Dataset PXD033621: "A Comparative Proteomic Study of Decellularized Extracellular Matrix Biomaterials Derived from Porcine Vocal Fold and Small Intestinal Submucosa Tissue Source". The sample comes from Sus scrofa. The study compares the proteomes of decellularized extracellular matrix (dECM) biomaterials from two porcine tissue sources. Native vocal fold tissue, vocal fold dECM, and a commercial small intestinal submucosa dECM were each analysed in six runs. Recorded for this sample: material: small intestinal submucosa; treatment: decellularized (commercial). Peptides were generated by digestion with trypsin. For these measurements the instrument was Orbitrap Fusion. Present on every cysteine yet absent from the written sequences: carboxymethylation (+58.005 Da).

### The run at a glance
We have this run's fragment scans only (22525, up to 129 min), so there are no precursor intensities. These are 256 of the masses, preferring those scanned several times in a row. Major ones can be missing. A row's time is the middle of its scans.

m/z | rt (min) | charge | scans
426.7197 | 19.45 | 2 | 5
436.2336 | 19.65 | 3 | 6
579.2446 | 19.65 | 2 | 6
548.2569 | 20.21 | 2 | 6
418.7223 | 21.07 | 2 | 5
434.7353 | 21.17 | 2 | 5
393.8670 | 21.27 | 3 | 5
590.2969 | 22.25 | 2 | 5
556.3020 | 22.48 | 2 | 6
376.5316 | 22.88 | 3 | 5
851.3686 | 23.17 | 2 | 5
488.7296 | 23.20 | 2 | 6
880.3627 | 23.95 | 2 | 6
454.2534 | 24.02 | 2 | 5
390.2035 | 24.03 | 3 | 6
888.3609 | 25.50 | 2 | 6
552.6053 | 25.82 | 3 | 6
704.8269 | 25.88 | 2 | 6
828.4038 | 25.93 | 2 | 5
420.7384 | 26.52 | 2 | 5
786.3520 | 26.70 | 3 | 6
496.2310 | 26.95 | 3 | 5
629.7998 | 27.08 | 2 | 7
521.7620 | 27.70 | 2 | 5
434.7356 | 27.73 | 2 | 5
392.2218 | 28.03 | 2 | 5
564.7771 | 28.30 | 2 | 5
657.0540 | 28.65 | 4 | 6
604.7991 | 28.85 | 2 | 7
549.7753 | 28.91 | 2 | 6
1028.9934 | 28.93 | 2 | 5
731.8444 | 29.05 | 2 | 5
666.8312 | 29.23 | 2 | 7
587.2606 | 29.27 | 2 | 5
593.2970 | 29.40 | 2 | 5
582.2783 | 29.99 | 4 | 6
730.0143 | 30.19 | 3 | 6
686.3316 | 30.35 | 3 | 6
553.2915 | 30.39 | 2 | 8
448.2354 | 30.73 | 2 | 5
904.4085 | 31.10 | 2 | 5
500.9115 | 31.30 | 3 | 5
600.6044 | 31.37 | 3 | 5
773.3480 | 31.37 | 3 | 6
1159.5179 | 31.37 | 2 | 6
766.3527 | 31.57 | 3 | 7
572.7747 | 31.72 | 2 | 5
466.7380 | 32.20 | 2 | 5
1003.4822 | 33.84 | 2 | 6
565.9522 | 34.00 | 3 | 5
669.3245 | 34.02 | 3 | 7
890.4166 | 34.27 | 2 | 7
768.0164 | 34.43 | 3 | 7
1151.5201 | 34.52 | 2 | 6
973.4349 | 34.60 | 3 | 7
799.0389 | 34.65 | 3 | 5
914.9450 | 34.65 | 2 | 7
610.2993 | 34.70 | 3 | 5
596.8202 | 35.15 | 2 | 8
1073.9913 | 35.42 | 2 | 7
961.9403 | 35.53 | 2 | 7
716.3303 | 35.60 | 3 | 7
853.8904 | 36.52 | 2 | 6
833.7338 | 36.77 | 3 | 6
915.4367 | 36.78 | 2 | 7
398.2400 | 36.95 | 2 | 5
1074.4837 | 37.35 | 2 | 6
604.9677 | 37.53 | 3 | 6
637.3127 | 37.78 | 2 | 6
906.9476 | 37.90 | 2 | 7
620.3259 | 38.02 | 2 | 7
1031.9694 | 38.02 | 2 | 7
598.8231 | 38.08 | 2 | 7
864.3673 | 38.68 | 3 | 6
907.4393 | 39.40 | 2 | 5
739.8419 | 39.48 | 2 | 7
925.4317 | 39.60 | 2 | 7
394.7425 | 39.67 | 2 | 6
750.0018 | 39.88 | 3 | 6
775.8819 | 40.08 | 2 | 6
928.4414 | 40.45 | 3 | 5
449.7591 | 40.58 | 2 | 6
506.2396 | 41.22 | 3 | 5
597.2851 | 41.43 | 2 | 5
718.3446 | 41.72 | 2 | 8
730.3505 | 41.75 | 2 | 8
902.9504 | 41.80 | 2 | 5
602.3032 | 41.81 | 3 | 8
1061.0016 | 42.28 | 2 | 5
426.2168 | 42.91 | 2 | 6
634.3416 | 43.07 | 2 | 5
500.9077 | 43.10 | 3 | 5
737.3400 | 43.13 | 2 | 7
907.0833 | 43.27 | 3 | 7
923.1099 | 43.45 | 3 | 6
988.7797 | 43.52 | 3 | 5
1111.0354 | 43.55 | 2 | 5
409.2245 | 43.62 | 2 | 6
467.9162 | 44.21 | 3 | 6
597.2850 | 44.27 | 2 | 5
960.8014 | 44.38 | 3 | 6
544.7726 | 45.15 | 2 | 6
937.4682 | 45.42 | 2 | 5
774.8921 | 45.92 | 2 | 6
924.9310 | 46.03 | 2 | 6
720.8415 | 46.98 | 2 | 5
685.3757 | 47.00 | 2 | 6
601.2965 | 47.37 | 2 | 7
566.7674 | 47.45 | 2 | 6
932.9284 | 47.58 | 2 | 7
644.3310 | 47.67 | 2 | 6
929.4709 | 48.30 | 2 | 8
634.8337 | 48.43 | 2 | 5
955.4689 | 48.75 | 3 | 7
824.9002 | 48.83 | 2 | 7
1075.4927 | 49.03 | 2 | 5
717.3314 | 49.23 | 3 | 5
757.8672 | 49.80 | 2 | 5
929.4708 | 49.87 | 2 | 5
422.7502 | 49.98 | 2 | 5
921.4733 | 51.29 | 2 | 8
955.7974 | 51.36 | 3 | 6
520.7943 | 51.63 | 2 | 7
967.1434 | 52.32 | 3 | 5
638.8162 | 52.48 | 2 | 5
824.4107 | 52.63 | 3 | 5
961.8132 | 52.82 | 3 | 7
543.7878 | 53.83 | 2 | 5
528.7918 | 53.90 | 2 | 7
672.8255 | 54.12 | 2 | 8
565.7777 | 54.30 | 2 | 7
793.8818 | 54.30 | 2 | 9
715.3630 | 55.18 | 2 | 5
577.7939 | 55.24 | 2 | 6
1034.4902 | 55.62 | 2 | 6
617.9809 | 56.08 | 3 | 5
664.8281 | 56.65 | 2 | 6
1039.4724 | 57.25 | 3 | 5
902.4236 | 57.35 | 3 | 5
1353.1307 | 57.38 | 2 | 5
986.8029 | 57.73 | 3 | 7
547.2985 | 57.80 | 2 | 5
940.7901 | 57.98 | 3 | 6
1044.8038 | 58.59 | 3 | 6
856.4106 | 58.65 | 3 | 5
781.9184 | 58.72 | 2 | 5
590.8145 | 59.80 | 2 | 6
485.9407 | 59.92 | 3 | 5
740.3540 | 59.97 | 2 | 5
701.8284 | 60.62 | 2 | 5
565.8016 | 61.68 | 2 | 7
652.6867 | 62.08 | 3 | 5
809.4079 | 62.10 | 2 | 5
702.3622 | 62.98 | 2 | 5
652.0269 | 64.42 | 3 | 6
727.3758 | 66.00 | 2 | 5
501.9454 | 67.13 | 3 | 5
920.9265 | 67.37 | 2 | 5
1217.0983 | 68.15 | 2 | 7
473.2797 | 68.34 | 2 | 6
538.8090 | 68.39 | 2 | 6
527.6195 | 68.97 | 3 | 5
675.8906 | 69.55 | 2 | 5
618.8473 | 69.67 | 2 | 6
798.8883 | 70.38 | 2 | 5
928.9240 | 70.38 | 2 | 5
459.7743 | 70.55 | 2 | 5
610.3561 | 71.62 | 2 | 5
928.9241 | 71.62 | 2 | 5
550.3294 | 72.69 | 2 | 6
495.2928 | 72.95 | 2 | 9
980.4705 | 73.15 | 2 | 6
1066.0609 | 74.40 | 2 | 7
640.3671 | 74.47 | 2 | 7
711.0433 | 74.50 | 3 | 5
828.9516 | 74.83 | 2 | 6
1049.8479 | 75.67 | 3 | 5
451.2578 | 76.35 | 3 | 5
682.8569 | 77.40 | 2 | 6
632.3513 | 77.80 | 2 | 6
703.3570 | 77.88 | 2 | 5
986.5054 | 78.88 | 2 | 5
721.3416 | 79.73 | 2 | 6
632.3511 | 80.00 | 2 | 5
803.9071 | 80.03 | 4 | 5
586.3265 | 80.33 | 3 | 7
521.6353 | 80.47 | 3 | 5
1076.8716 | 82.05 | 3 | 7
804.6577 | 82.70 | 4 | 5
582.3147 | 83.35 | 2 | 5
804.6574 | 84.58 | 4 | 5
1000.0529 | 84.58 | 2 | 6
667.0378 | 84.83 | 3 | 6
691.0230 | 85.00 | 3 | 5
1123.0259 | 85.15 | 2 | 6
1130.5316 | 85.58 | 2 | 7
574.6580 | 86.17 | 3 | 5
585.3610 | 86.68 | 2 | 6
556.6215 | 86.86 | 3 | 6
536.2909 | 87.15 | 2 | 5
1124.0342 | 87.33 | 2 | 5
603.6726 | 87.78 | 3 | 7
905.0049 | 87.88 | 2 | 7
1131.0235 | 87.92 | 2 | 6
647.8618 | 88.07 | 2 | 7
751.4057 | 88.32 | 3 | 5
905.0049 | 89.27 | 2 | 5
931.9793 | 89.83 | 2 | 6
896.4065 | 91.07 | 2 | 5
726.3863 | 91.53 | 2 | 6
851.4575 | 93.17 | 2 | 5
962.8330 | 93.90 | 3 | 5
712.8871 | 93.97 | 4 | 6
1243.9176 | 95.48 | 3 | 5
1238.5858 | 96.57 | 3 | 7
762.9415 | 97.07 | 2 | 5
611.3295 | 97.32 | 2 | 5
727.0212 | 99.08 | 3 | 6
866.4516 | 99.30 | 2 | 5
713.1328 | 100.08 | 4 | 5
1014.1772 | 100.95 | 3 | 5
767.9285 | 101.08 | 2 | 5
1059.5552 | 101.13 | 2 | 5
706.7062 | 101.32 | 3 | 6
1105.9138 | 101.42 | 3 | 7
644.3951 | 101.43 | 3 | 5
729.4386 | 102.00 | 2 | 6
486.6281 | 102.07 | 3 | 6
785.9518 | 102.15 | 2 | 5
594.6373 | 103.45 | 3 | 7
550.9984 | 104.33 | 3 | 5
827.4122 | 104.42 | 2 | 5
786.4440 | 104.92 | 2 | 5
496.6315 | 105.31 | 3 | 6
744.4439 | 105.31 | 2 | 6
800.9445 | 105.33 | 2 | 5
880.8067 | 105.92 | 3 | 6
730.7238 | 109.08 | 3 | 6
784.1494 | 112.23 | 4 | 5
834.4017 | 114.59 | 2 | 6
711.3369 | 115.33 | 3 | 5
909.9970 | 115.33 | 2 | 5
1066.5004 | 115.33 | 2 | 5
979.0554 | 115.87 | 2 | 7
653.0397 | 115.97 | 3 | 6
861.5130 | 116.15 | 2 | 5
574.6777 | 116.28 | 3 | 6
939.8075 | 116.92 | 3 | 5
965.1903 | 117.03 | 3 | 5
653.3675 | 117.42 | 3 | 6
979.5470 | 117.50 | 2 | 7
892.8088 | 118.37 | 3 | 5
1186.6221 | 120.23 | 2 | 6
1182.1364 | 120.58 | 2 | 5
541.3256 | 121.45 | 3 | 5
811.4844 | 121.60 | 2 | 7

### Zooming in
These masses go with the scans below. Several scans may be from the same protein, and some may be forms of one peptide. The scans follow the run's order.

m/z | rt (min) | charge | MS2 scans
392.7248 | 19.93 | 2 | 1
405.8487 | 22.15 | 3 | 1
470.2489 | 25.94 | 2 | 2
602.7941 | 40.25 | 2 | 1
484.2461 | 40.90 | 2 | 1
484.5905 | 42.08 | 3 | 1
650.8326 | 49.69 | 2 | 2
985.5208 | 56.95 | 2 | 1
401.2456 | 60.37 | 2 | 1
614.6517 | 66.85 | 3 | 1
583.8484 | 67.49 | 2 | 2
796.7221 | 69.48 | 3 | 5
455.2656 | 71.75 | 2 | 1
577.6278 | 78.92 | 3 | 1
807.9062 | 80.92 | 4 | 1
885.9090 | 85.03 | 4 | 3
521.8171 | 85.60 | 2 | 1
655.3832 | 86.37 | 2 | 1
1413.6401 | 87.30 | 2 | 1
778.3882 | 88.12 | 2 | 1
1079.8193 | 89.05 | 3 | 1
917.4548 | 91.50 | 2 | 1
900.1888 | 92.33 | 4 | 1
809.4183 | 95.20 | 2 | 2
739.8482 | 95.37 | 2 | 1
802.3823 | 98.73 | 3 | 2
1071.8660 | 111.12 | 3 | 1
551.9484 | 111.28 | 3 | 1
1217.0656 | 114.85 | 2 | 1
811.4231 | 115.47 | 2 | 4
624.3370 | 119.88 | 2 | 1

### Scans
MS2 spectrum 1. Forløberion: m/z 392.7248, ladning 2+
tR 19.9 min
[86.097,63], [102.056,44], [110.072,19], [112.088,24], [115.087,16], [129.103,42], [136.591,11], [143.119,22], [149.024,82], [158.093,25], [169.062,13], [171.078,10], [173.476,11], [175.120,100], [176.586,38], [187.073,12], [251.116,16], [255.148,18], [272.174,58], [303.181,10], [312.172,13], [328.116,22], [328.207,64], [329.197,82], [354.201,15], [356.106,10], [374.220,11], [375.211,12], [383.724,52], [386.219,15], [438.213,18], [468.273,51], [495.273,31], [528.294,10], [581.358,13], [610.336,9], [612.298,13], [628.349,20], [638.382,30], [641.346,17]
Annotation: immonium L/I = 86.097, a1 = 102.056, immonium R-NH3 = 112.088, y1-NH3 = 158.093, b2-H2O = 169.062, y1 = 175.120, b2 = 187.073, y2-NH3 = 255.148, y2 = 272.174, y3-NH3 = 312.172, y6++ = 328.207, y3 = 329.197, prec-H2O++ = 383.724, y4-NH3 = 468.273, b5-H2O = 495.273, y5-NH3 = 581.358, b6 = 610.336, y6-NH3 = 638.382
Peptide: EGLRGPR [0.85]

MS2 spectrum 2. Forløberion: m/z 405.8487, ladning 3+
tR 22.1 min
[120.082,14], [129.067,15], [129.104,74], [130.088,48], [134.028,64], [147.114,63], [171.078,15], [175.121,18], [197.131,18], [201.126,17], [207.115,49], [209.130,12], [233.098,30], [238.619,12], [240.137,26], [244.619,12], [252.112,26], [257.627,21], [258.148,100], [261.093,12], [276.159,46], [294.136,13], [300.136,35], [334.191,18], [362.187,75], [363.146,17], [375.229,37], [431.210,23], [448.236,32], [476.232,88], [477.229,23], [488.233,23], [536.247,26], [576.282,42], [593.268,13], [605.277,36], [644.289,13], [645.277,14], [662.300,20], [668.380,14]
Annotation: y1-H2O = 129.104, y1-NH3 = 130.088, y1 = 147.114, internal-CV-CO = 233.098, b4-H2O++ = 238.619, internal-HN = 252.112, y2-H2O = 258.148, internal-CV = 261.093, y2 = 276.159, b3-H2O = 362.187, y3 = 375.229, b4-H2O = 476.232, y4 = 536.247, y5 = 593.268, b5-H2O = 605.277, b6-H2O = 662.300
Peptide: EIHNEGCVEK [0.99]

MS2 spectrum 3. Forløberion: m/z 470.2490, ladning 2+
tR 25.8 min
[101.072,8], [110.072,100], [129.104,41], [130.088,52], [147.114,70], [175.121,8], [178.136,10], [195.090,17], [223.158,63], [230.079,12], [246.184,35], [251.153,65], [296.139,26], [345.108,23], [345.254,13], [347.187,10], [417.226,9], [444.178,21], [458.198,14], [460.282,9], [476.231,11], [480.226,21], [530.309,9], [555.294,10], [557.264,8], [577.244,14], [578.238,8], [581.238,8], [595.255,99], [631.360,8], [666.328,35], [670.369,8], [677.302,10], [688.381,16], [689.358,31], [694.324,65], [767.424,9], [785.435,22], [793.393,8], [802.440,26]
Annotation: immonium H = 110.072, y1-H2O = 129.104, y1-NH3 = 130.088, y1 = 147.114, a2 = 223.158, internal-ND = 230.079, y2 = 246.184, b2 = 251.153, internal-NDD = 345.108, y3 = 345.254, b3-H2O = 347.187, internal-NDDV = 444.178, y4 = 460.282, b4 = 480.226, b5-H2O = 577.244, b5 = 595.255, a6 = 666.328, b6-NH3 = 677.302, y6 = 689.358, b6 = 694.324, b7 = 793.393, y7 = 802.440
Peptide: HLNDDVVK [0.99]
Probable second peptide in the scan: GHTPTQPGTLNQR, charge 3, m/z 469.58; its peaks: y1 = 175.121, b2 = 195.090, b3 = 296.139, y3 = 417.226, y4 = 530.309, y5 = 631.360, y6 = 688.381, y7 = 785.435

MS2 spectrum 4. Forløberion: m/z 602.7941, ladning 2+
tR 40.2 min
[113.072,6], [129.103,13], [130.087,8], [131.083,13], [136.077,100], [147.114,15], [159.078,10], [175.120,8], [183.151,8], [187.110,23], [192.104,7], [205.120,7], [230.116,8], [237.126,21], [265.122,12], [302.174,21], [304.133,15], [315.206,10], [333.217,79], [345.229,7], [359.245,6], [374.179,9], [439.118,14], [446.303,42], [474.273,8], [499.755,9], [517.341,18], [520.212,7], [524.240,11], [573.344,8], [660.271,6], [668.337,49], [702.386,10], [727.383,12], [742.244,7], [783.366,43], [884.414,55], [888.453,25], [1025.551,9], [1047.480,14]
Annotation: y1 = 175.120, y3 = 359.245, y4 = 474.273, y9-H2O++ = 499.755, y5 = 573.344, y6 = 702.386, y8 = 888.453
Peptide: STQGEEVDLAR [0.90]

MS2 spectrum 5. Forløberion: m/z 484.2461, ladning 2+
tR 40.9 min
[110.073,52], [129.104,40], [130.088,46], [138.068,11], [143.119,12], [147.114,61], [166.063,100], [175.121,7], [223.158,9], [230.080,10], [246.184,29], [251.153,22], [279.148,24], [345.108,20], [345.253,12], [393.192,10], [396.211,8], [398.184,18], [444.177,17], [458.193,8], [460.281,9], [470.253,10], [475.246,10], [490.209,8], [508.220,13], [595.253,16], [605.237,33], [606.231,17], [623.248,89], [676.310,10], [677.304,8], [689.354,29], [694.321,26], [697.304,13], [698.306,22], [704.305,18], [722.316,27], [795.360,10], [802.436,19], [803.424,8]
Against scan 3, the neutral mass is about 27.99 Da heavier. The peaks in common include scan 3's y1, y2, y3, y4, y6 and y7. Moved by the same mass: scan 3's b2 to 279.148, b4 to 508.220, b5 to 623.248, b6 to 722.316.
Annotation: immonium H = 110.073, y1-H2O = 129.104, y1-NH3 = 130.088, a1 = 138.068, y1 = 147.114, b1 = 166.063, internal-ND = 230.080, y2 = 246.184, a2 = 251.153, b2 = 279.148, internal-NDD = 345.108, y3 = 345.253, b3 = 393.192, internal-NDDV = 444.177, internal-LNDD = 458.193, y4 = 460.281, prec-H2O++ = 475.246, b4-H2O = 490.209, b4 = 508.220, a5 = 595.253, b5-H2O = 605.237, b5 = 623.248, y6 = 689.354, a6 = 694.321, b6-H2O = 704.305, b6 = 722.316, y7 = 802.436
Peptide: [Formyl]-HLNDDVVK [0.90]

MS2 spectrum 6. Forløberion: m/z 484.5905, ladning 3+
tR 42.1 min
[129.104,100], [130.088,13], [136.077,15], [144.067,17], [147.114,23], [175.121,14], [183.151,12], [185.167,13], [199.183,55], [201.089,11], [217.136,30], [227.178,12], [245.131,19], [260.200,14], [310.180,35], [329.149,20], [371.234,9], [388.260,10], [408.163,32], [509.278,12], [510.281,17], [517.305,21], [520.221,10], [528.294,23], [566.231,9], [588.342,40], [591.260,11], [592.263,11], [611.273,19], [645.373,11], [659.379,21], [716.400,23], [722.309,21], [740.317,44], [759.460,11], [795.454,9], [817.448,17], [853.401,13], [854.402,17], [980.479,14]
Annotation: y1-H2O = 129.104, y1-NH3 = 130.088, y1 = 147.114, y2 = 260.200, internal-AEQ = 329.149, y3-NH3 = 371.234, y3 = 388.260, internal-PFM[Dioxidation] = 408.163, y4 = 517.305, internal-PFM[Dioxidation]TG = 566.231, y5 = 588.342, y6 = 659.379, y7 = 716.400, y8 = 817.448, y9 = 980.479
Peptide: VKPFM[Dioxidation]TGAAEQIK [0.85]

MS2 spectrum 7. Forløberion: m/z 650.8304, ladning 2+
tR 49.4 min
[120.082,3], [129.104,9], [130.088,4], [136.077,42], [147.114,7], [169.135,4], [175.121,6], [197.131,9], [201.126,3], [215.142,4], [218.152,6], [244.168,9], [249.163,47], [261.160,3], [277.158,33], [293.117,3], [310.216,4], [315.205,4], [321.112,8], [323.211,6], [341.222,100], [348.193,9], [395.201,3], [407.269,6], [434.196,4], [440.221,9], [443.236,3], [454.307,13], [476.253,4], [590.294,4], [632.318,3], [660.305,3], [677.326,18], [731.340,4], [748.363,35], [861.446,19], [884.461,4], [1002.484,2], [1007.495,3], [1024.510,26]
Annotation: y1-H2O = 129.104, y1-NH3 = 130.088, immonium Y = 136.077, y1 = 147.114, a2 = 249.163, y2 = 261.160, b2 = 277.158, y3 = 348.193, b3 = 440.221, y4 = 476.253, y5 = 590.294, y6-NH3 = 660.305, y6 = 677.326, y7-NH3 = 731.340, y7 = 748.363, y8 = 861.446, y9-NH3 = 1007.495, y9 = 1024.510
Peptide: YLYLASNQSNK [0.99]

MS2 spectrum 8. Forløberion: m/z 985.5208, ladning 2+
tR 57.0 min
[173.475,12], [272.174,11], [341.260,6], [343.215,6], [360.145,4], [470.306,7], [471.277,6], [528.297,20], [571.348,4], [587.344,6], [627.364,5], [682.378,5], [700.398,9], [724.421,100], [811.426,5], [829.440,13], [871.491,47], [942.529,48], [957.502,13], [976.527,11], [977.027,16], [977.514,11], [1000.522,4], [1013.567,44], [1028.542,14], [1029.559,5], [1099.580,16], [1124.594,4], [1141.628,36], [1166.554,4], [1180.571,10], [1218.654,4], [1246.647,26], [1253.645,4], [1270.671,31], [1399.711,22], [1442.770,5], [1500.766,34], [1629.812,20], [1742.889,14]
Annotation: y2 = 272.174, b3 = 341.260, y3 = 343.215, internal-ETE = 360.145, b4 = 470.306, y5 = 471.277, y6 = 528.297, b5 = 571.348, y7 = 627.364, b6 = 700.398, y8 = 724.421, b7-H2O = 811.426, b7 = 829.440, y9 = 871.491, y10 = 942.529, b8 = 957.502, prec-H2O++ = 976.527, prec-NH3++ = 977.027, y11 = 1013.567, b9 = 1028.542, b10 = 1099.580, y12-NH3 = 1124.594, y12 = 1141.628, a11 = 1218.654, b11 = 1246.647, y13-NH3 = 1253.645, y13 = 1270.671, y14 = 1399.711, b13 = 1442.770, y15 = 1500.766, y16 = 1629.812, y17 = 1742.889
Peptide: KVLETEEQAAFPVGGAAPR [0.99]

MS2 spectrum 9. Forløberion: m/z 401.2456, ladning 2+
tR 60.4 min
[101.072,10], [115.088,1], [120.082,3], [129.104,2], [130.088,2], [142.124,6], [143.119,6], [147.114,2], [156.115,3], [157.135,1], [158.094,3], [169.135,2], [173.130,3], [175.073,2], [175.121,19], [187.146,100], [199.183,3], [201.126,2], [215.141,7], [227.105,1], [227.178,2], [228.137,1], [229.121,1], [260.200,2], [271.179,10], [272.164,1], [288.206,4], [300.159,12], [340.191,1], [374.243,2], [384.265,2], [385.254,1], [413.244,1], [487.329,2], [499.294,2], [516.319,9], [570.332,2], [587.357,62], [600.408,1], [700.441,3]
Annotation: y1-NH3 = 158.094, y1 = 175.121, a2 = 187.146, internal-II-CO = 199.183, internal-DI-CO = 201.126, b2 = 215.141, internal-II = 227.178, internal-DI = 229.121, y2-NH3 = 271.179, y2 = 288.206, internal-IAD = 300.159, y3-NH3 = 384.265, internal-IADI = 413.244, y4-NH3 = 499.294, y4 = 516.319, y5-NH3 = 570.332, y5 = 587.357, y6 = 700.441
Peptide: TIADIIR [0.85]

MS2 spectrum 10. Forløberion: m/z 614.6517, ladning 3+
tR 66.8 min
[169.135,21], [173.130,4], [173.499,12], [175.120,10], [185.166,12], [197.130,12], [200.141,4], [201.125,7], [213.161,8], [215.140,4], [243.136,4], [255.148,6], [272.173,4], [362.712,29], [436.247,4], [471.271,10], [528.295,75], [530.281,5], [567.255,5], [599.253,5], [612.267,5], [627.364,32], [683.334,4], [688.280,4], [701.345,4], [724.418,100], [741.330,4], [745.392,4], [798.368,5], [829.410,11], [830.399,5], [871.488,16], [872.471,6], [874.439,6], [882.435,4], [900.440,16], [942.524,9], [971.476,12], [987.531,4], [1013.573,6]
Compared with scan 8, the neutral mass is about 128.09 Da lighter. Recurring here: that scan's y2, y5, y6, y7, y8, y9, y10 and y11. Shifted by that mass: scan 8's b3 to 213.161 (b2 here), b7 to 701.345 (b6 here), b8 to 829.410 (b7 here), b9 to 900.440 (b8 here), b10 to 971.476 (b9 here).
Annotation: internal-PV-CO = 169.135, y1 = 175.120, a2 = 185.166, internal-PV = 197.130, b2 = 213.161, internal-LE-CO = 215.140, internal-LE = 243.136, y2-NH3 = 255.148, y2 = 272.173, y8++ = 362.712, y9++ = 436.247, y5 = 471.271, y6 = 528.295, y7 = 627.364, b6-H2O = 683.334, b6 = 701.345, y8 = 724.418, b7 = 829.410, y9 = 871.488, b8-H2O = 882.435, b8 = 900.440, y10 = 942.524, b9 = 971.476, y11 = 1013.573
Peptide: VLETEEQAAFPVGGAAPR [0.99]

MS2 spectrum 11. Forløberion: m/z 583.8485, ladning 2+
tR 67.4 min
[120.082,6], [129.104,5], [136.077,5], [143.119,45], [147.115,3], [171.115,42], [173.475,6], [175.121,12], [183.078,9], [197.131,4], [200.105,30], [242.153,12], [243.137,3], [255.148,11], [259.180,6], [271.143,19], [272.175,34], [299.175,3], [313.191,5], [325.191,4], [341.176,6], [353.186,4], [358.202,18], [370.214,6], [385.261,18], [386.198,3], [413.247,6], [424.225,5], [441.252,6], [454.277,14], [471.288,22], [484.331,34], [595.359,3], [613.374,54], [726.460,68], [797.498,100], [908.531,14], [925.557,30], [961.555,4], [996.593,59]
Annotation: a2 = 143.119, b2 = 171.115, y1 = 175.121, internal-AQ = 200.105, b3 = 242.153, internal-LE = 243.137, y2-NH3 = 255.148, internal-AQA = 271.143, y2 = 272.175, internal-VAQ = 299.175, internal-QAL = 313.191, b4-NH3 = 353.186, b4 = 370.214, y3 = 385.261, internal-ALEV = 413.247, b5-NH3 = 424.225, b5 = 441.252, y8-H2O++ = 454.277, y4 = 484.331, y5-H2O = 595.359, y5 = 613.374, y6 = 726.460, y7 = 797.498, y8-NH3 = 908.531, y8 = 925.557, y9 = 996.593
Peptide: AVAQALEVIPR [0.99]

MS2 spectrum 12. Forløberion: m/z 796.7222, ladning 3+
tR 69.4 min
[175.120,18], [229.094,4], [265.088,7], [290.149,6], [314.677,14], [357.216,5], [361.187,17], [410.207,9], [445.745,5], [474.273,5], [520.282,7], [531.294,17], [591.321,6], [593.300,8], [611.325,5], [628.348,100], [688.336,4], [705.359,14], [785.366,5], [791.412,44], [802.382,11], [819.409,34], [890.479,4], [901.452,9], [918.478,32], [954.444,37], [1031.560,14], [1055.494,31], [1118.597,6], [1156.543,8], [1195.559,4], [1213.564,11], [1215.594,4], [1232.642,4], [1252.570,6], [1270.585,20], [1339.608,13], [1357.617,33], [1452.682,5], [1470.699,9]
Annotation: y1 = 175.120, internal-NN = 229.094, internal-TM[Dioxidation] = 265.088, y2 = 290.149, y6++ = 314.677, b3 = 357.216, y3 = 361.187, b7++ = 410.207, y4 = 474.273, b4 = 520.282, y5 = 531.294, b5 = 591.321, y6-NH3 = 611.325, y6 = 628.348, b6-NH3 = 688.336, b6 = 705.359, y7 = 791.412, b7-NH3 = 802.382, b7 = 819.409, a8 = 890.479, b8-NH3 = 901.452, b8 = 918.478, y8 = 954.444, b9 = 1031.560, y9 = 1055.494, b10 = 1118.597, y10 = 1156.543, y11-H2O = 1195.559, y11 = 1213.564, b12 = 1232.642, y12-H2O = 1252.570, y12 = 1270.585, y13-H2O = 1339.608, y13 = 1357.617, y14-H2O = 1452.682, y14 = 1470.699
Peptide: KDLYANNVLSGGTTM[Dioxidation]YPGIADR [0.90]

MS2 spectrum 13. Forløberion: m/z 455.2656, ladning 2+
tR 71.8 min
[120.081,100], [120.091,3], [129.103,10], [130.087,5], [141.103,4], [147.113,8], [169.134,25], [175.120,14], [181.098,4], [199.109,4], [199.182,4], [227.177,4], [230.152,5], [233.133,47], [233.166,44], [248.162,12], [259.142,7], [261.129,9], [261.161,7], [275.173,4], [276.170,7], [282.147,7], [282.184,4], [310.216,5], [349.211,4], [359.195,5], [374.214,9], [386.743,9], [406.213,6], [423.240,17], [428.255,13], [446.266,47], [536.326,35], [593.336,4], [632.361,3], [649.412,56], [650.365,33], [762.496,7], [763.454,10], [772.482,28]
Annotation: immonium F = 120.081, y1 = 175.120, internal-IL-CO = 199.182, internal-IL = 227.177, a2 = 233.133, internal-LF-CO = 233.166, y2-NH3 = 259.142, b2 = 261.129, internal-LF = 261.161, y2 = 276.170, b3-CH4SO = 310.216, b3 = 374.214, y3-NH3 = 406.213, y3 = 423.240, prec-H2O++ = 446.266, y4 = 536.326, y5 = 649.412, y6 = 762.496
Peptide: M[Oxidation]ILLFTR [0.99]

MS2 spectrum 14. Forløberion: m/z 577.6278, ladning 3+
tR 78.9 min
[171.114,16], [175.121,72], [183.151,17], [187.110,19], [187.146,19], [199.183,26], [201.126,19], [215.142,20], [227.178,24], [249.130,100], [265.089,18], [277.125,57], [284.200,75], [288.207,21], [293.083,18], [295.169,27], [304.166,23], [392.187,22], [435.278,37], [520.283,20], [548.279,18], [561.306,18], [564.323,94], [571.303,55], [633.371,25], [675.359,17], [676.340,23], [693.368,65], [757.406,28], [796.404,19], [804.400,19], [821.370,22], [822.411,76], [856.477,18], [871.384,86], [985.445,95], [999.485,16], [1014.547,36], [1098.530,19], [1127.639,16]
Annotation: y1 = 175.121, internal-LL-CO = 199.183, internal-LL = 227.178, internal-LM[Dioxidation]-CO = 249.130, internal-M[Dioxidation]E-CO = 265.089, internal-LM[Dioxidation] = 277.125, y2 = 288.207, internal-M[Dioxidation]E = 293.083, internal-DYL = 392.187, y3 = 435.278, b4 = 520.283, y4 = 564.323, b5 = 633.371, y5-H2O = 675.359, y5-NH3 = 676.340, y5 = 693.368, y6-H2O = 804.400, y6 = 822.411, y7 = 985.445, y8 = 1098.530
Peptide: IKDYLLM[Dioxidation]EEEFIR [0.90]

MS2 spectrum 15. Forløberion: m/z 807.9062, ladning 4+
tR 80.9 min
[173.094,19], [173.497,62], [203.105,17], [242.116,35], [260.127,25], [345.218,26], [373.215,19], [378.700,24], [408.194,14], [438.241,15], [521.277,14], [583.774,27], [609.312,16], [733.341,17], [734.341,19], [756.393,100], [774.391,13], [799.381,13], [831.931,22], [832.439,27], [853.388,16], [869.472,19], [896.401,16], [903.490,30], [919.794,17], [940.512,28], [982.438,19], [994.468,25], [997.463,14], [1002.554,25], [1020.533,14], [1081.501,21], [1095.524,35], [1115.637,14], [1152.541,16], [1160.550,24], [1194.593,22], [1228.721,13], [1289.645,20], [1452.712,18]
Annotation: b2 = 203.105, b3-H2O = 242.116, b3 = 260.127, a4 = 345.218, b4 = 373.215, y6++ = 378.700, y6 = 756.393, y13-H2O++ = 774.391, y14++ = 831.931, y14++ 13C = 832.439, y7 = 869.472, y25+++ = 919.794, y8 = 940.512, y11 = 1289.645, y12 = 1452.712
Peptide: TTGIVLDSGDGVTHNVPIYEGYALP[Oxidation]HAIM[Oxidation]R [0.30]; else TTGIVLDSGDGVTHNVPIYEGYALPH[Oxidation]AIM[Oxidation]R [0.05]
The doubt is over which residue is modified.

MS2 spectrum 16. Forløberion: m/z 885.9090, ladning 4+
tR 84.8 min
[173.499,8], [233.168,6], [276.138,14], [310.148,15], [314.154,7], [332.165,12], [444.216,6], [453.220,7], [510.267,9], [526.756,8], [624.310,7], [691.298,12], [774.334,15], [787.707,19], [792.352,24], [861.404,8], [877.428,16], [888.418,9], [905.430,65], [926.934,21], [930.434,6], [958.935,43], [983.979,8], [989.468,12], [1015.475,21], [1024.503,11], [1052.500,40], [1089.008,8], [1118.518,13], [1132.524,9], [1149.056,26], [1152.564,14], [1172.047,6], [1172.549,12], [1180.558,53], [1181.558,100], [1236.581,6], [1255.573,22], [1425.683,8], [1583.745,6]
Annotation: internal-FQ = 276.138, y2 = 310.148, internal-PSF-H2O = 314.154, internal-PSF = 332.165, b7-H2O++ = 444.216, b7++ = 453.220, y4 = 510.267, b8++ = 526.756, y5 = 624.310, b5 = 691.298, b6-H2O = 774.334, y21+++ = 787.707, b6 = 792.352, a7 = 877.428, y7 = 888.418, b7 = 905.430, y17-CH4SO++ = 926.934, y16++ = 930.434, y17++ = 958.935, y8 = 989.468, y18++ = 1015.475, a8 = 1024.503, b8 = 1052.500, y19++ = 1089.008, y9 = 1118.518, y20++ = 1132.524, a9 = 1152.564, y21-H2O++ = 1172.047, y21-NH3++ = 1172.549, b9 = 1180.558, y22-NH3++ = 1236.581, y10 = 1255.573, y12 = 1425.683, y14 = 1583.745
Peptide: FRCPETLFQPSFIGM[Oxidation]ESAGIHETTYNSIM[Dioxidation]K [0.90]

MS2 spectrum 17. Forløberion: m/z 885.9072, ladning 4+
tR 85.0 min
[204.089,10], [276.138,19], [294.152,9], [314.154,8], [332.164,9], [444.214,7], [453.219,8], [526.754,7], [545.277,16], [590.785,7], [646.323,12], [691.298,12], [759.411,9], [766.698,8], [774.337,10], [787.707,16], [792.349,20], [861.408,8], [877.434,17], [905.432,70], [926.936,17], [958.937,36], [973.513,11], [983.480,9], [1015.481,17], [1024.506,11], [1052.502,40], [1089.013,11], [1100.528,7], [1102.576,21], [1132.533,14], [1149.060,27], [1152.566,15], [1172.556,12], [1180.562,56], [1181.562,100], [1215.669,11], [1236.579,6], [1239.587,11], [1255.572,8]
Annotation: internal-FQ = 276.138, y2 = 294.152, internal-PSF-H2O = 314.154, internal-PSF = 332.164, b7-H2O++ = 444.214, b7++ = 453.219, b8++ = 526.754, b9++ = 590.785, b5 = 691.298, b6-H2O = 774.337, y21+++ = 787.707, b6 = 792.349, a7 = 877.434, b7 = 905.432, y17-CH4SO++ = 926.936, y17++ = 958.937, y18-CH4SO++ = 983.480, y18++ = 1015.481, a8 = 1024.506, b8 = 1052.502, y19++ = 1089.013, y20-CH4SO++ = 1100.528, y20++ = 1132.533, a9 = 1152.566, b9 = 1180.562, y22-NH3++ = 1236.579, y10 = 1239.587
Peptide: FRCPETLFQPSFIGM[Dioxidation]ESAGIHETTYNSIM[Oxidation]K [0.35]

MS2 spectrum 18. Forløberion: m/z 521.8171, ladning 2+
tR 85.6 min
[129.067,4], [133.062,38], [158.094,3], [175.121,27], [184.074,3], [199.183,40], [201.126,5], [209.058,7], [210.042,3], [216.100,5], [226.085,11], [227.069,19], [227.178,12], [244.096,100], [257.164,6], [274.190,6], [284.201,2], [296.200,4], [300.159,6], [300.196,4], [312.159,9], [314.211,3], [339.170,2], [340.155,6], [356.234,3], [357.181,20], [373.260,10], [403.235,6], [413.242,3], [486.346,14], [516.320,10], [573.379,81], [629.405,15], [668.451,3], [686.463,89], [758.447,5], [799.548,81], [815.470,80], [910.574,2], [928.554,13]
Annotation: y1-NH3 = 158.094, y1 = 175.121, internal-LL-CO = 199.183, internal-LS = 201.126, a2 = 216.100, b2-H2O = 226.085, b2-NH3 = 227.069, internal-LL = 227.178, b2 = 244.096, y2-NH3 = 257.164, y2 = 274.190, internal-LLS-H2O = 296.200, internal-SLV = 300.196, internal-LLS = 314.211, b3-H2O = 339.170, b3-NH3 = 340.155, y3-NH3 = 356.234, b3 = 357.181, y3 = 373.260, y4 = 486.346, y5 = 573.379, y6-H2O = 668.451, y6 = 686.463, y7 = 799.548, y8-NH3 = 910.574
Peptide: DQLLSLVVR [0.99]

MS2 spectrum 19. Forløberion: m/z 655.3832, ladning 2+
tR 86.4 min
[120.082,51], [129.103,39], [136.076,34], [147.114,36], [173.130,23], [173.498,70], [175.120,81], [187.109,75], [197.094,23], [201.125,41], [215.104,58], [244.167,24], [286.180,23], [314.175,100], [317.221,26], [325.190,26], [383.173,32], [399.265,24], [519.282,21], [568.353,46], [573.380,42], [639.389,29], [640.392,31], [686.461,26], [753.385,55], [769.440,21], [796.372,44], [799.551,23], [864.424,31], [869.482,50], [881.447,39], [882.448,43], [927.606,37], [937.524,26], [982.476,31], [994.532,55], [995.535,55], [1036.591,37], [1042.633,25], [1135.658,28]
Against scan 18, the neutral mass is about 267.13 Da heavier. Shared peaks include that scan's y1, y5, y6 and y7.
Annotation: y1 = 175.120, b3 = 383.173, internal-SLVV = 399.265, y5 = 573.380, y6 = 686.461, y7 = 799.551, y8 = 927.606, b8 = 937.524, b9 = 1036.591, y9 = 1042.633, b10 = 1135.658
Peptide: [Gln->pyro-Glu]-QRDQLLSLVVR [0.99]

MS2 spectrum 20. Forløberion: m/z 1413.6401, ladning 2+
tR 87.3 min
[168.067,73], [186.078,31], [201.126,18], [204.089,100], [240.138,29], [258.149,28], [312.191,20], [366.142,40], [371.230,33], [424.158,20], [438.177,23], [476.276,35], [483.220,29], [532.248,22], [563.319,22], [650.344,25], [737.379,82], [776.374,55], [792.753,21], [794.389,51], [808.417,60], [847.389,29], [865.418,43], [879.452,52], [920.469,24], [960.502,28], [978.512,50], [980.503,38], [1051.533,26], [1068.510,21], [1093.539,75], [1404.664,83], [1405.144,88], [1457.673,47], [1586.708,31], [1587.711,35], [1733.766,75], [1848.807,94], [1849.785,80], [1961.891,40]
Annotation: internal-SL = 201.126, b2-H2O = 240.138, b2 = 258.149, b3 = 371.230, internal-CYV = 424.158, internal-LCY = 438.177, y4 = 476.276, b4 = 532.248, y5 = 563.319, y6 = 650.344, y7 = 737.379, b6-H2O = 776.374, b6 = 794.389, y8 = 808.417, b7 = 865.418, y9 = 879.452, b8-H2O = 960.502, b8 = 978.512, y10 = 980.503, y11 = 1051.533, b9 = 1093.539, prec-H2O++ = 1404.664, prec-NH3++ = 1405.144, y14 = 1457.673, y15 = 1586.708, y15 13C = 1587.711, y16 = 1733.766, y17 = 1848.807, y18 = 1961.891
Peptide: EKLCYVALDFENEM[Dioxidation]ATAASSSSLEK [0.90]

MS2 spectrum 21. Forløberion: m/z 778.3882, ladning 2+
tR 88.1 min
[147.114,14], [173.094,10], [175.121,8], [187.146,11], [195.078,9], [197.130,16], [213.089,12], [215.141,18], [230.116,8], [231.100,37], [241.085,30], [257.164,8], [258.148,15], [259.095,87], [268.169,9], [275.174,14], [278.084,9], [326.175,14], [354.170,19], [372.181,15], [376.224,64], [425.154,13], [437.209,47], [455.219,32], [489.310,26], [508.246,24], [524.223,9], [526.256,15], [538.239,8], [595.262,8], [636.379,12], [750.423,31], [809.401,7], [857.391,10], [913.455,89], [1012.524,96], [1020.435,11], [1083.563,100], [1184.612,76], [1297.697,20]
Annotation: y1 = 147.114, internal-TA = 173.094, internal-LT-CO = 187.146, internal-LT-H2O = 197.130, internal-LT = 215.141, internal-TQ = 230.116, a2 = 231.100, b2-H2O = 241.085, y2-H2O = 257.164, y2-NH3 = 258.148, b2 = 259.095, y2 = 275.174, internal-M[Dioxidation]N = 278.084, b3-H2O = 354.170, b3 = 372.181, y3 = 376.224, internal-M[Dioxidation]NF = 425.154, b4-H2O = 455.219, y4 = 489.310, internal-VM[Dioxidation]NF = 524.223, b5-H2O = 526.256, internal-M[Dioxidation]NFL = 538.239, y5 = 636.379, y6 = 750.423, y7 = 913.455, y8 = 1012.524, y9 = 1083.563, y10 = 1184.612, y11 = 1297.697
Peptide: EELTAVM[Dioxidation]NFLTQK [0.90]

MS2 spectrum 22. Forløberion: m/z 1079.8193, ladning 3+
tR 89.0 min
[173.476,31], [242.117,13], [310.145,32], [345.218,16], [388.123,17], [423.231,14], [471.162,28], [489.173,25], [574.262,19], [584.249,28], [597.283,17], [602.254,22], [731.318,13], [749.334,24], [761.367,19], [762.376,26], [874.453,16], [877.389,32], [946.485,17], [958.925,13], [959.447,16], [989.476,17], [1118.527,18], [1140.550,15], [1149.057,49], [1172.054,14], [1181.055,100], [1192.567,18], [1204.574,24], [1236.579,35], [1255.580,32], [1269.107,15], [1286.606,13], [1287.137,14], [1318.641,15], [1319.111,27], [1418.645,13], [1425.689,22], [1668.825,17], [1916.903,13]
Annotation: y2 = 310.145, b3 = 388.123, y3 = 423.231, b4-H2O = 471.162, b4 = 489.173, a5 = 574.262, b5-H2O = 584.249, b5 = 602.254, b6-H2O = 731.318, b6 = 749.334, b7 = 877.389, y17++ = 958.925, y8 = 989.476, y9 = 1118.527, y21-CH4SO++ = 1149.057, y21-H2O++ = 1172.054, y21++ = 1181.055, y22-NH3++ = 1236.579, y10 = 1255.580, y12 = 1425.689
Peptide: CPETLFQPSFIGM[Oxidation]ESAGIHETTYNSIM[Dioxidation]K [0.35]

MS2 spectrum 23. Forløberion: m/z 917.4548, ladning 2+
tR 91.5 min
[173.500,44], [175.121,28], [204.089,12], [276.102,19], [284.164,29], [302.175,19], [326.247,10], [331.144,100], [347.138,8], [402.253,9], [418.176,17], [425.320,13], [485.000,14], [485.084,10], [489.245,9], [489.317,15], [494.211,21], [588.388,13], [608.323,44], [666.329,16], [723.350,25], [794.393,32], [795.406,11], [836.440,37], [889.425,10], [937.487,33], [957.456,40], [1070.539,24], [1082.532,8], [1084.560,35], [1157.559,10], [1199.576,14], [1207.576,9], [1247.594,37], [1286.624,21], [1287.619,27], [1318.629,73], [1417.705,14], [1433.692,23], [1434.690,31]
Annotation: y1 = 175.121, b3-H2O = 284.164, b3 = 302.175, y6 = 608.323, y7 = 723.350, y8 = 794.393, y9 = 957.456, y10 = 1070.539, y11 = 1199.576, y12 = 1286.624, y12 13C = 1287.619, y13 = 1433.692, y13 13C = 1434.690
Peptide: TSIVFSEIYAN[Deamidated]GTFGAR [0.99]

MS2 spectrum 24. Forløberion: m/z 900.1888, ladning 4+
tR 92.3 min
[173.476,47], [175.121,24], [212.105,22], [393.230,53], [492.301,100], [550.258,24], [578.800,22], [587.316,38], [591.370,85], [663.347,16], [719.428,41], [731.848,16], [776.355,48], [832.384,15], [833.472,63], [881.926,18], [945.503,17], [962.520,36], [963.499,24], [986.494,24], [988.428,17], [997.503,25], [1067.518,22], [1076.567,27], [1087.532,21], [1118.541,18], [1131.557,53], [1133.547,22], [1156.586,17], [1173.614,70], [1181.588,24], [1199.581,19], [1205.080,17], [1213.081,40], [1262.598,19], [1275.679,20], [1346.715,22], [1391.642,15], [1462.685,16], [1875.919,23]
Annotation: y1 = 175.121, internal-PN = 212.105, y3 = 393.230, y4 = 492.301, internal-KEEY = 550.258, y10-NH3++ = 578.800, y10++ = 587.316, y5 = 591.370, y6 = 719.428, b12++ = 731.848, b6 = 776.355, b14++ = 832.384, y7 = 833.472, b15++ = 881.926, y8-NH3 = 945.503, y8 = 962.520, b8 = 986.494, y9 = 1076.567, b19++ = 1131.557, b9 = 1133.547, y10-NH3 = 1156.586, y10 = 1173.614, b20++ = 1213.081, b10 = 1262.598, b11 = 1391.642, b12 = 1462.685, b16 = 1875.919
Peptide: FSQM[Dioxidation]LHPIFEEASNVIKEEYPNENQVVFAR [0.85]

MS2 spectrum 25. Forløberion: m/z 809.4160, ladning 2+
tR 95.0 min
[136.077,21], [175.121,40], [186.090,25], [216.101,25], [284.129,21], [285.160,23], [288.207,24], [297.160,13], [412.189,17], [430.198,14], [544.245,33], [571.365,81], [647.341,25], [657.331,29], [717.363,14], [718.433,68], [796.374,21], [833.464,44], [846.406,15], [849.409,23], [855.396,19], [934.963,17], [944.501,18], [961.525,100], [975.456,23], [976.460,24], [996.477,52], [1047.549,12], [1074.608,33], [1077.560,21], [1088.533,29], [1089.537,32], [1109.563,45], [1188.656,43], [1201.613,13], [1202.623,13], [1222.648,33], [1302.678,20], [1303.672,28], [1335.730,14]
Annotation: y1 = 175.121, internal-SQ = 216.101, b3-H2O = 284.129, y2 = 288.207, b4-H2O = 412.189, b4 = 430.198, b5 = 544.245, y5 = 571.365, b6 = 657.331, y6 = 718.433, y7 = 833.464, y8-NH3 = 944.501, y8 = 961.525, y9 = 1074.608, y10 = 1188.656
Peptide: [Formyl]-VSSQNIQDFPSVLR [0.75]; else VS[Formyl]SQNIQDFPSVLR [0.05]; else VSS[Formyl]QNIQDFPSVLR [0.05]
The doubt is over which residue is modified.

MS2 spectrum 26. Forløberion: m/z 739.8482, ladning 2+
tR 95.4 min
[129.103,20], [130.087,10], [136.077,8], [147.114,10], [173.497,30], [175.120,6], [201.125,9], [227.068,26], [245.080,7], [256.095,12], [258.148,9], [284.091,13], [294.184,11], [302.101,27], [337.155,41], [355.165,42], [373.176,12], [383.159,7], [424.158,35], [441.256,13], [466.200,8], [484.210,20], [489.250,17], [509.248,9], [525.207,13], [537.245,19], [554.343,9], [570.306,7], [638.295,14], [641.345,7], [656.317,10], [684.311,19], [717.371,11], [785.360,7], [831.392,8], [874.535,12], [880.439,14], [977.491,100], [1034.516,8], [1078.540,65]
Annotation: y1-H2O = 129.103, y1-NH3 = 130.087, immonium Y = 136.077, y1 = 147.114, internal-VT = 201.125, b2-H2O = 227.068, b2 = 245.080, internal-GVT = 258.148, b3-H2O = 284.091, y2 = 294.184, b3 = 302.101, internal-DGVT = 373.176, b4-H2O = 383.159, internal-PYM[Dioxidation] = 424.158, y3 = 441.256, b5-H2O = 484.210, y7++ = 489.250, internal-TPYM[Dioxidation] = 525.207, internal-PYM[Dioxidation]I = 537.245, y4 = 554.343, internal-PYM[Dioxidation]IF = 684.311, y5 = 717.371, y6 = 880.439, y7 = 977.491, y8 = 1078.540
Peptide: EDGVTPYM[Dioxidation]IFFK [0.90]

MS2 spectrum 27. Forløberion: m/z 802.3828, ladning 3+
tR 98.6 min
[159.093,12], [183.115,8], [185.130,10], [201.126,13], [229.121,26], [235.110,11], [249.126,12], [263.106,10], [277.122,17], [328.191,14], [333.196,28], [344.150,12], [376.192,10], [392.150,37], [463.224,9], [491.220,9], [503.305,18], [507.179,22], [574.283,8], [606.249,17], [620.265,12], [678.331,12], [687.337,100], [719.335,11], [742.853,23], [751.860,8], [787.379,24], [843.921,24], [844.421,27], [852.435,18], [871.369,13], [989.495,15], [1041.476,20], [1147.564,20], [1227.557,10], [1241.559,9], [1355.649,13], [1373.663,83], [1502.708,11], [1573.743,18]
Annotation: immonium W = 159.093, internal-IA = 185.130, a2 = 201.126, b2 = 229.121, internal-SF = 235.110, internal-FE-CO = 249.126, internal-DF = 263.106, internal-FE = 277.122, internal-DVI = 328.191, y2 = 333.196, internal-EDV = 344.150, b3 = 376.192, internal-DFE = 392.150, internal-FEDV = 491.220, y4 = 503.305, internal-DFED = 507.179, y10++ = 574.283, b5 = 620.265, y12-H2O++ = 678.331, y12++ = 687.337, b6 = 719.335, y13-H2O++ = 742.853, y13++ = 751.860, y14++ = 787.379, y15++ = 843.921, y15++ 13C = 844.421, y7 = 852.435, y8 = 989.495, y10 = 1147.564, y12-H2O = 1355.649, y12 = 1373.663, y13 = 1502.708, y14 = 1573.743
Peptide: IDFEDVIAEPEGTHSFDGIWK [0.99]

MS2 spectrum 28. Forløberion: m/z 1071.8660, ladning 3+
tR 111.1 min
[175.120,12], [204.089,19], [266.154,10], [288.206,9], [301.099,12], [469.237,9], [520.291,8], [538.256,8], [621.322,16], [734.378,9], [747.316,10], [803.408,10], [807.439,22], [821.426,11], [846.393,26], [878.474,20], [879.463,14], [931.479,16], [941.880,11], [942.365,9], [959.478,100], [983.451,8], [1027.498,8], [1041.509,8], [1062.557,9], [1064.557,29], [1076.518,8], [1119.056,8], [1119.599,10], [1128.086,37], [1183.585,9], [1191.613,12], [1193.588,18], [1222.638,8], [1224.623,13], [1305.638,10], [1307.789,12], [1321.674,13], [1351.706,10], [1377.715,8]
Annotation: internal-PPA = 266.154, b2 = 301.099, internal-PEEL = 469.237, y4 = 520.291, b6 = 747.316, y7 = 807.439, b7 = 846.393, y8 = 878.474, a8 = 931.479, b8 = 959.478, y9 = 1064.557, y20++ = 1128.086, y10 = 1193.588, b11 = 1224.623, b12 = 1321.674
Peptide: HM[Dioxidation]PSVYVLPPAPEELSLQEWASVTCLVK [0.40]

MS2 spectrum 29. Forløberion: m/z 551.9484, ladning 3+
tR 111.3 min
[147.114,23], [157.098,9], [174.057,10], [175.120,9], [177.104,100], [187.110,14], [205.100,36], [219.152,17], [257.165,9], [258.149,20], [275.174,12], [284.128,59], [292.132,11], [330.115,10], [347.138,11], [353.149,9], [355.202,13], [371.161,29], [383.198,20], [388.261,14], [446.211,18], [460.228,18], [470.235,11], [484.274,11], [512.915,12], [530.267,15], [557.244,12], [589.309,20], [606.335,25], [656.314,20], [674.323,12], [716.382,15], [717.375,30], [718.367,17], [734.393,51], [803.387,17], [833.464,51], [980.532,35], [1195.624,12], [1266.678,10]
Annotation: y1 = 147.114, a2 = 177.104, b2 = 205.100, y2-H2O = 257.165, y2-NH3 = 258.149, y2 = 275.174, internal-PAD = 284.128, b3 = 292.132, internal-QW[Dioxidation] = 347.138, internal-SPAD = 371.161, internal-PADV = 383.198, y3 = 388.261, internal-VQW[Dioxidation] = 446.211, b5 = 460.228, internal-PADVF = 530.267, b6-H2O = 557.244, y4-NH3 = 589.309, y4 = 606.335, b7-H2O = 656.314, b7 = 674.323, y12-H2O++ = 716.382, y5 = 734.393, b8-H2O = 803.387, y6 = 833.464, y7 = 980.532
Peptide: GFSPADVFVQW[Dioxidation]LQK [0.90]

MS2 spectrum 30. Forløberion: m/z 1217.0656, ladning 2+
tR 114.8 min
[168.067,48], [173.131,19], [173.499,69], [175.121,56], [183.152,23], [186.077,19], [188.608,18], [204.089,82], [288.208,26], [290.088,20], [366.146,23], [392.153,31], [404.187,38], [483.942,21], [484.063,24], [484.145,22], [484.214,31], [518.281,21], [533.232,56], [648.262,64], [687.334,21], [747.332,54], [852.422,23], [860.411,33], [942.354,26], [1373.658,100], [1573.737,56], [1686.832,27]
Annotation: b3 = 404.187, b4 = 533.232, b5 = 648.262, y12++ = 687.334, b6 = 747.332, y7 = 852.422, b7 = 860.411, y12 = 1373.658, y14 = 1573.737, y15 = 1686.832
Peptide: [Formyl]-IDFEDVIAEPEGTHSFDGIWK [0.40]

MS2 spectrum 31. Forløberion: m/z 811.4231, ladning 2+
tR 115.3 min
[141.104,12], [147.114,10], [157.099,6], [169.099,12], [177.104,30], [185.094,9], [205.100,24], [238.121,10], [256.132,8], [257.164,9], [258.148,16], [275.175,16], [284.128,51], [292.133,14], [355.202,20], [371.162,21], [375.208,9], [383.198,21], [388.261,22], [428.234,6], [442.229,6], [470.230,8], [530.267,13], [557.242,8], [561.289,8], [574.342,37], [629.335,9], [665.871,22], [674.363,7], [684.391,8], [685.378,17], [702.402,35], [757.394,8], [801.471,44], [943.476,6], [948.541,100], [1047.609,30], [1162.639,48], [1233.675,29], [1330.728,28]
Compared with scan 29, this peptide measures about 31.99 Da lighter. The peaks in common include scan 29's b2, b3, y1, y2 and y3. Shifted by that mass: scan 29's y4 to 574.342, y5 to 702.402, y6 to 801.471, y7 to 948.541.
Annotation: internal-PA-CO = 141.104, y1 = 147.114, internal-SP-CO = 157.099, internal-PA = 169.099, a2 = 177.104, internal-SP = 185.094, b2 = 205.100, internal-SPA-H2O = 238.121, internal-SPA = 256.132, y2-H2O = 257.164, y2-NH3 = 258.148, y2 = 275.175, internal-PAD = 284.128, b3 = 292.133, internal-SPAD = 371.162, internal-FVQ = 375.208, internal-PADV = 383.198, y3 = 388.261, internal-QWL = 428.234, internal-PADVF = 530.267, b6-H2O = 557.242, internal-FVQW = 561.289, y4 = 574.342, internal-PADVFV = 629.335, y11++ = 665.871, y5-NH3 = 685.378, y5 = 702.402, y6 = 801.471, y7 = 948.541, y8 = 1047.609, y9 = 1162.639, y10 = 1233.675, y11 = 1330.728
Peptide: GFSPADVFVQWLQK [0.99]

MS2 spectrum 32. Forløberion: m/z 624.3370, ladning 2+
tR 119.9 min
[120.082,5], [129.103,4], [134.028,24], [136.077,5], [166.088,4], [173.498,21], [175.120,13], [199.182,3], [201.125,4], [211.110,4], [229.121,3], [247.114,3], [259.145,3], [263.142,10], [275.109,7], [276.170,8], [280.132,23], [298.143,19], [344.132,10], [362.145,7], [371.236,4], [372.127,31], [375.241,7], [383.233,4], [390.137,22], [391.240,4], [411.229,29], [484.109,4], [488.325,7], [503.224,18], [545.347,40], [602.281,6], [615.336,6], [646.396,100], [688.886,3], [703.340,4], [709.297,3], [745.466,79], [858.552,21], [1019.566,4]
Annotation: y1 = 175.120, a2 = 201.125, b2-H2O = 211.110, b2 = 229.121, internal-CL-CO = 247.114, y2-NH3 = 259.145, internal-CL = 275.109, y2 = 276.170, a3 = 362.145, internal-LVTG = 371.236, b3-H2O = 372.127, y3 = 375.241, b3 = 390.137, y4 = 488.325, b4 = 503.224, y5 = 545.347, prec-H2O++ = 615.336, y6 = 646.396, b6 = 703.340, y7 = 745.466, y8 = 858.552, y9 = 1019.566
Peptide: [Formyl]-LSCLVTGLVTR [0.85]; else LS[Formyl]CLVTGLVTR [0.05]
The doubt is over which residue is modified.

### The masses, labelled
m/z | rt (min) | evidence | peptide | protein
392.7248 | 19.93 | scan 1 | EGLRGPR | -
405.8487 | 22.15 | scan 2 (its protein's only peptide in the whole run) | EIHNEGCVEK | CD63 (rests on one peptide)
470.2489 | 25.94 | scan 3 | HLNDDVVK | CAV1
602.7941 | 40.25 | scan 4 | STQGEEVDLAR | DDAH1
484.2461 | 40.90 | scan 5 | [Formyl]-HLNDDVVK | CAV1
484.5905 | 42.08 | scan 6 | VKPFM[Dioxidation]TGAAEQIK | TPT1
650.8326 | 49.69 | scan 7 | YLYLASNQSNK | Amine oxidase (A0A480TJ91)
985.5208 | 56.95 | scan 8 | KVLETEEQAAFPVGGAAPR | Amine oxidase (A0A480TJ91)
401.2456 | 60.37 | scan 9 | TIADIIR | CCT3
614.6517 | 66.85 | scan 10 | VLETEEQAAFPVGGAAPR | Amine oxidase (A0A480TJ91)
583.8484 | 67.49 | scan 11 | AVAQALEVIPR | CCT3
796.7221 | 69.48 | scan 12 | KDLYANNVLSGGTTM[Dioxidation]YPGIADR | a variant or close relative of ACTA1
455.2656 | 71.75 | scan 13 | M[Oxidation]ILLFTR | GIMAP4
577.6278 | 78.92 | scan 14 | IKDYLLM[Dioxidation]EEEFIR | PSMC1
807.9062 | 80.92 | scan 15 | TTGIVLDSGDGVTHNVPIYEGYALP[Oxidation]HAIM[Oxidation]R (only a guess) | ACTA1, if the peptide is right
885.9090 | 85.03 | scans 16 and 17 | FRCPETLFQPSFIGM[Oxidation]ESAGIHETTYNSIM[Dioxidation]K | ACTA1
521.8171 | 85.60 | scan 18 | DQLLSLVVR | GIMAP4
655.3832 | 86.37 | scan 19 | [Gln->pyro-Glu]-QRDQLLSLVVR | GIMAP4
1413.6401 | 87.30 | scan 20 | EKLCYVALDFENEM[Dioxidation]ATAASSSSLEK | ACTA1
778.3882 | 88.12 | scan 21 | EELTAVM[Dioxidation]NFLTQK | Amine oxidase (A0A480TJ91)
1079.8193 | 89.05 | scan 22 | CPETLFQPSFIGM[Oxidation]ESAGIHETTYNSIM[Dioxidation]K (only a guess) | ACTA1, if the peptide is right
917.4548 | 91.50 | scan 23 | TSIVFSEIYAN[Deamidated]GTFGAR | Ig mu chain C region (A0A8D0SB03)
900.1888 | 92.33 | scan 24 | FSQM[Dioxidation]LHPIFEEASNVIKEEYPNENQVVFAR | Endoplasmic reticulum resident protein 44 (A0A8D1ZJX5)
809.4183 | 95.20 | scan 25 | [Formyl]-VSSQNIQDFPSVLR (site uncertain) | Ig mu chain C region (A0A8D0SB03)
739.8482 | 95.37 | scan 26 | EDGVTPYM[Dioxidation]IFFK | TPT1
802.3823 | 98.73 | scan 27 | IDFEDVIAEPEGTHSFDGIWK | CAV1
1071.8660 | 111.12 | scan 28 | HM[Dioxidation]PSVYVLPPAPEELSLQEWASVTCLVK (only a guess) | Ig mu chain C region (A0A8D0SB03), if the peptide is right
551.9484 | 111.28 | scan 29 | GFSPADVFVQW[Dioxidation]LQK | Ig mu chain C region (A0A8D0SB03)
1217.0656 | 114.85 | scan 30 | [Formyl]-IDFEDVIAEPEGTHSFDGIWK (only a guess) | CAV1, if the peptide is right
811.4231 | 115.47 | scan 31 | GFSPADVFVQWLQK | Ig mu chain C region (A0A8D0SB03)
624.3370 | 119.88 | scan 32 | [Formyl]-LSCLVTGLVTR (site uncertain) | Ig mu chain C region (A0A8D0SB03)

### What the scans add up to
- Scans 3, 5 and 27: 2 peptides of Caveolin-1 (CAV1, Q6RVA9). These scans cover residues 58-86 of its 178 residues. Scan 30 may belong here too.
- Scans 6 and 26: 2 peptides of Translationally-controlled tumor protein (TPT1, P61288). These scans cover residues 111-123 and 153-164 of its 172 residues.
- Scans 7, 8, 10 and 21: 4 peptides of Amine oxidase (A0A480TJ91). These scans cover residues 66-78 and 567-596 of its 763 residues.
- Scans 9 and 11: 2 peptides of T-complex protein 1 subunit gamma (CCT3, A0A8D1CRG2). These scans cover residues 73-79 and 480-490 of its 586 residues.
- Scans 12, 16 and 20: 3 peptides of Actin, alpha skeletal muscle (ACTA1, P68137) or of its close relatives. Scans 15, 17 and 22 may belong here too.
- Scans 13, 18 and 19: 3 peptides of GTPase, IMAP family member 4 (GIMAP4, A0A8D0I2N2). These scans cover residues 148-154 and 200-210 of its 322 residues.
- Scans 23, 25, 29, 31 and 32: 4 peptides of Ig mu chain C region (A0A8D0SB03). These scans cover residues 120-133, 313-323, 340-356 and 426-439 of its 526 residues. Scan 28 may belong here too.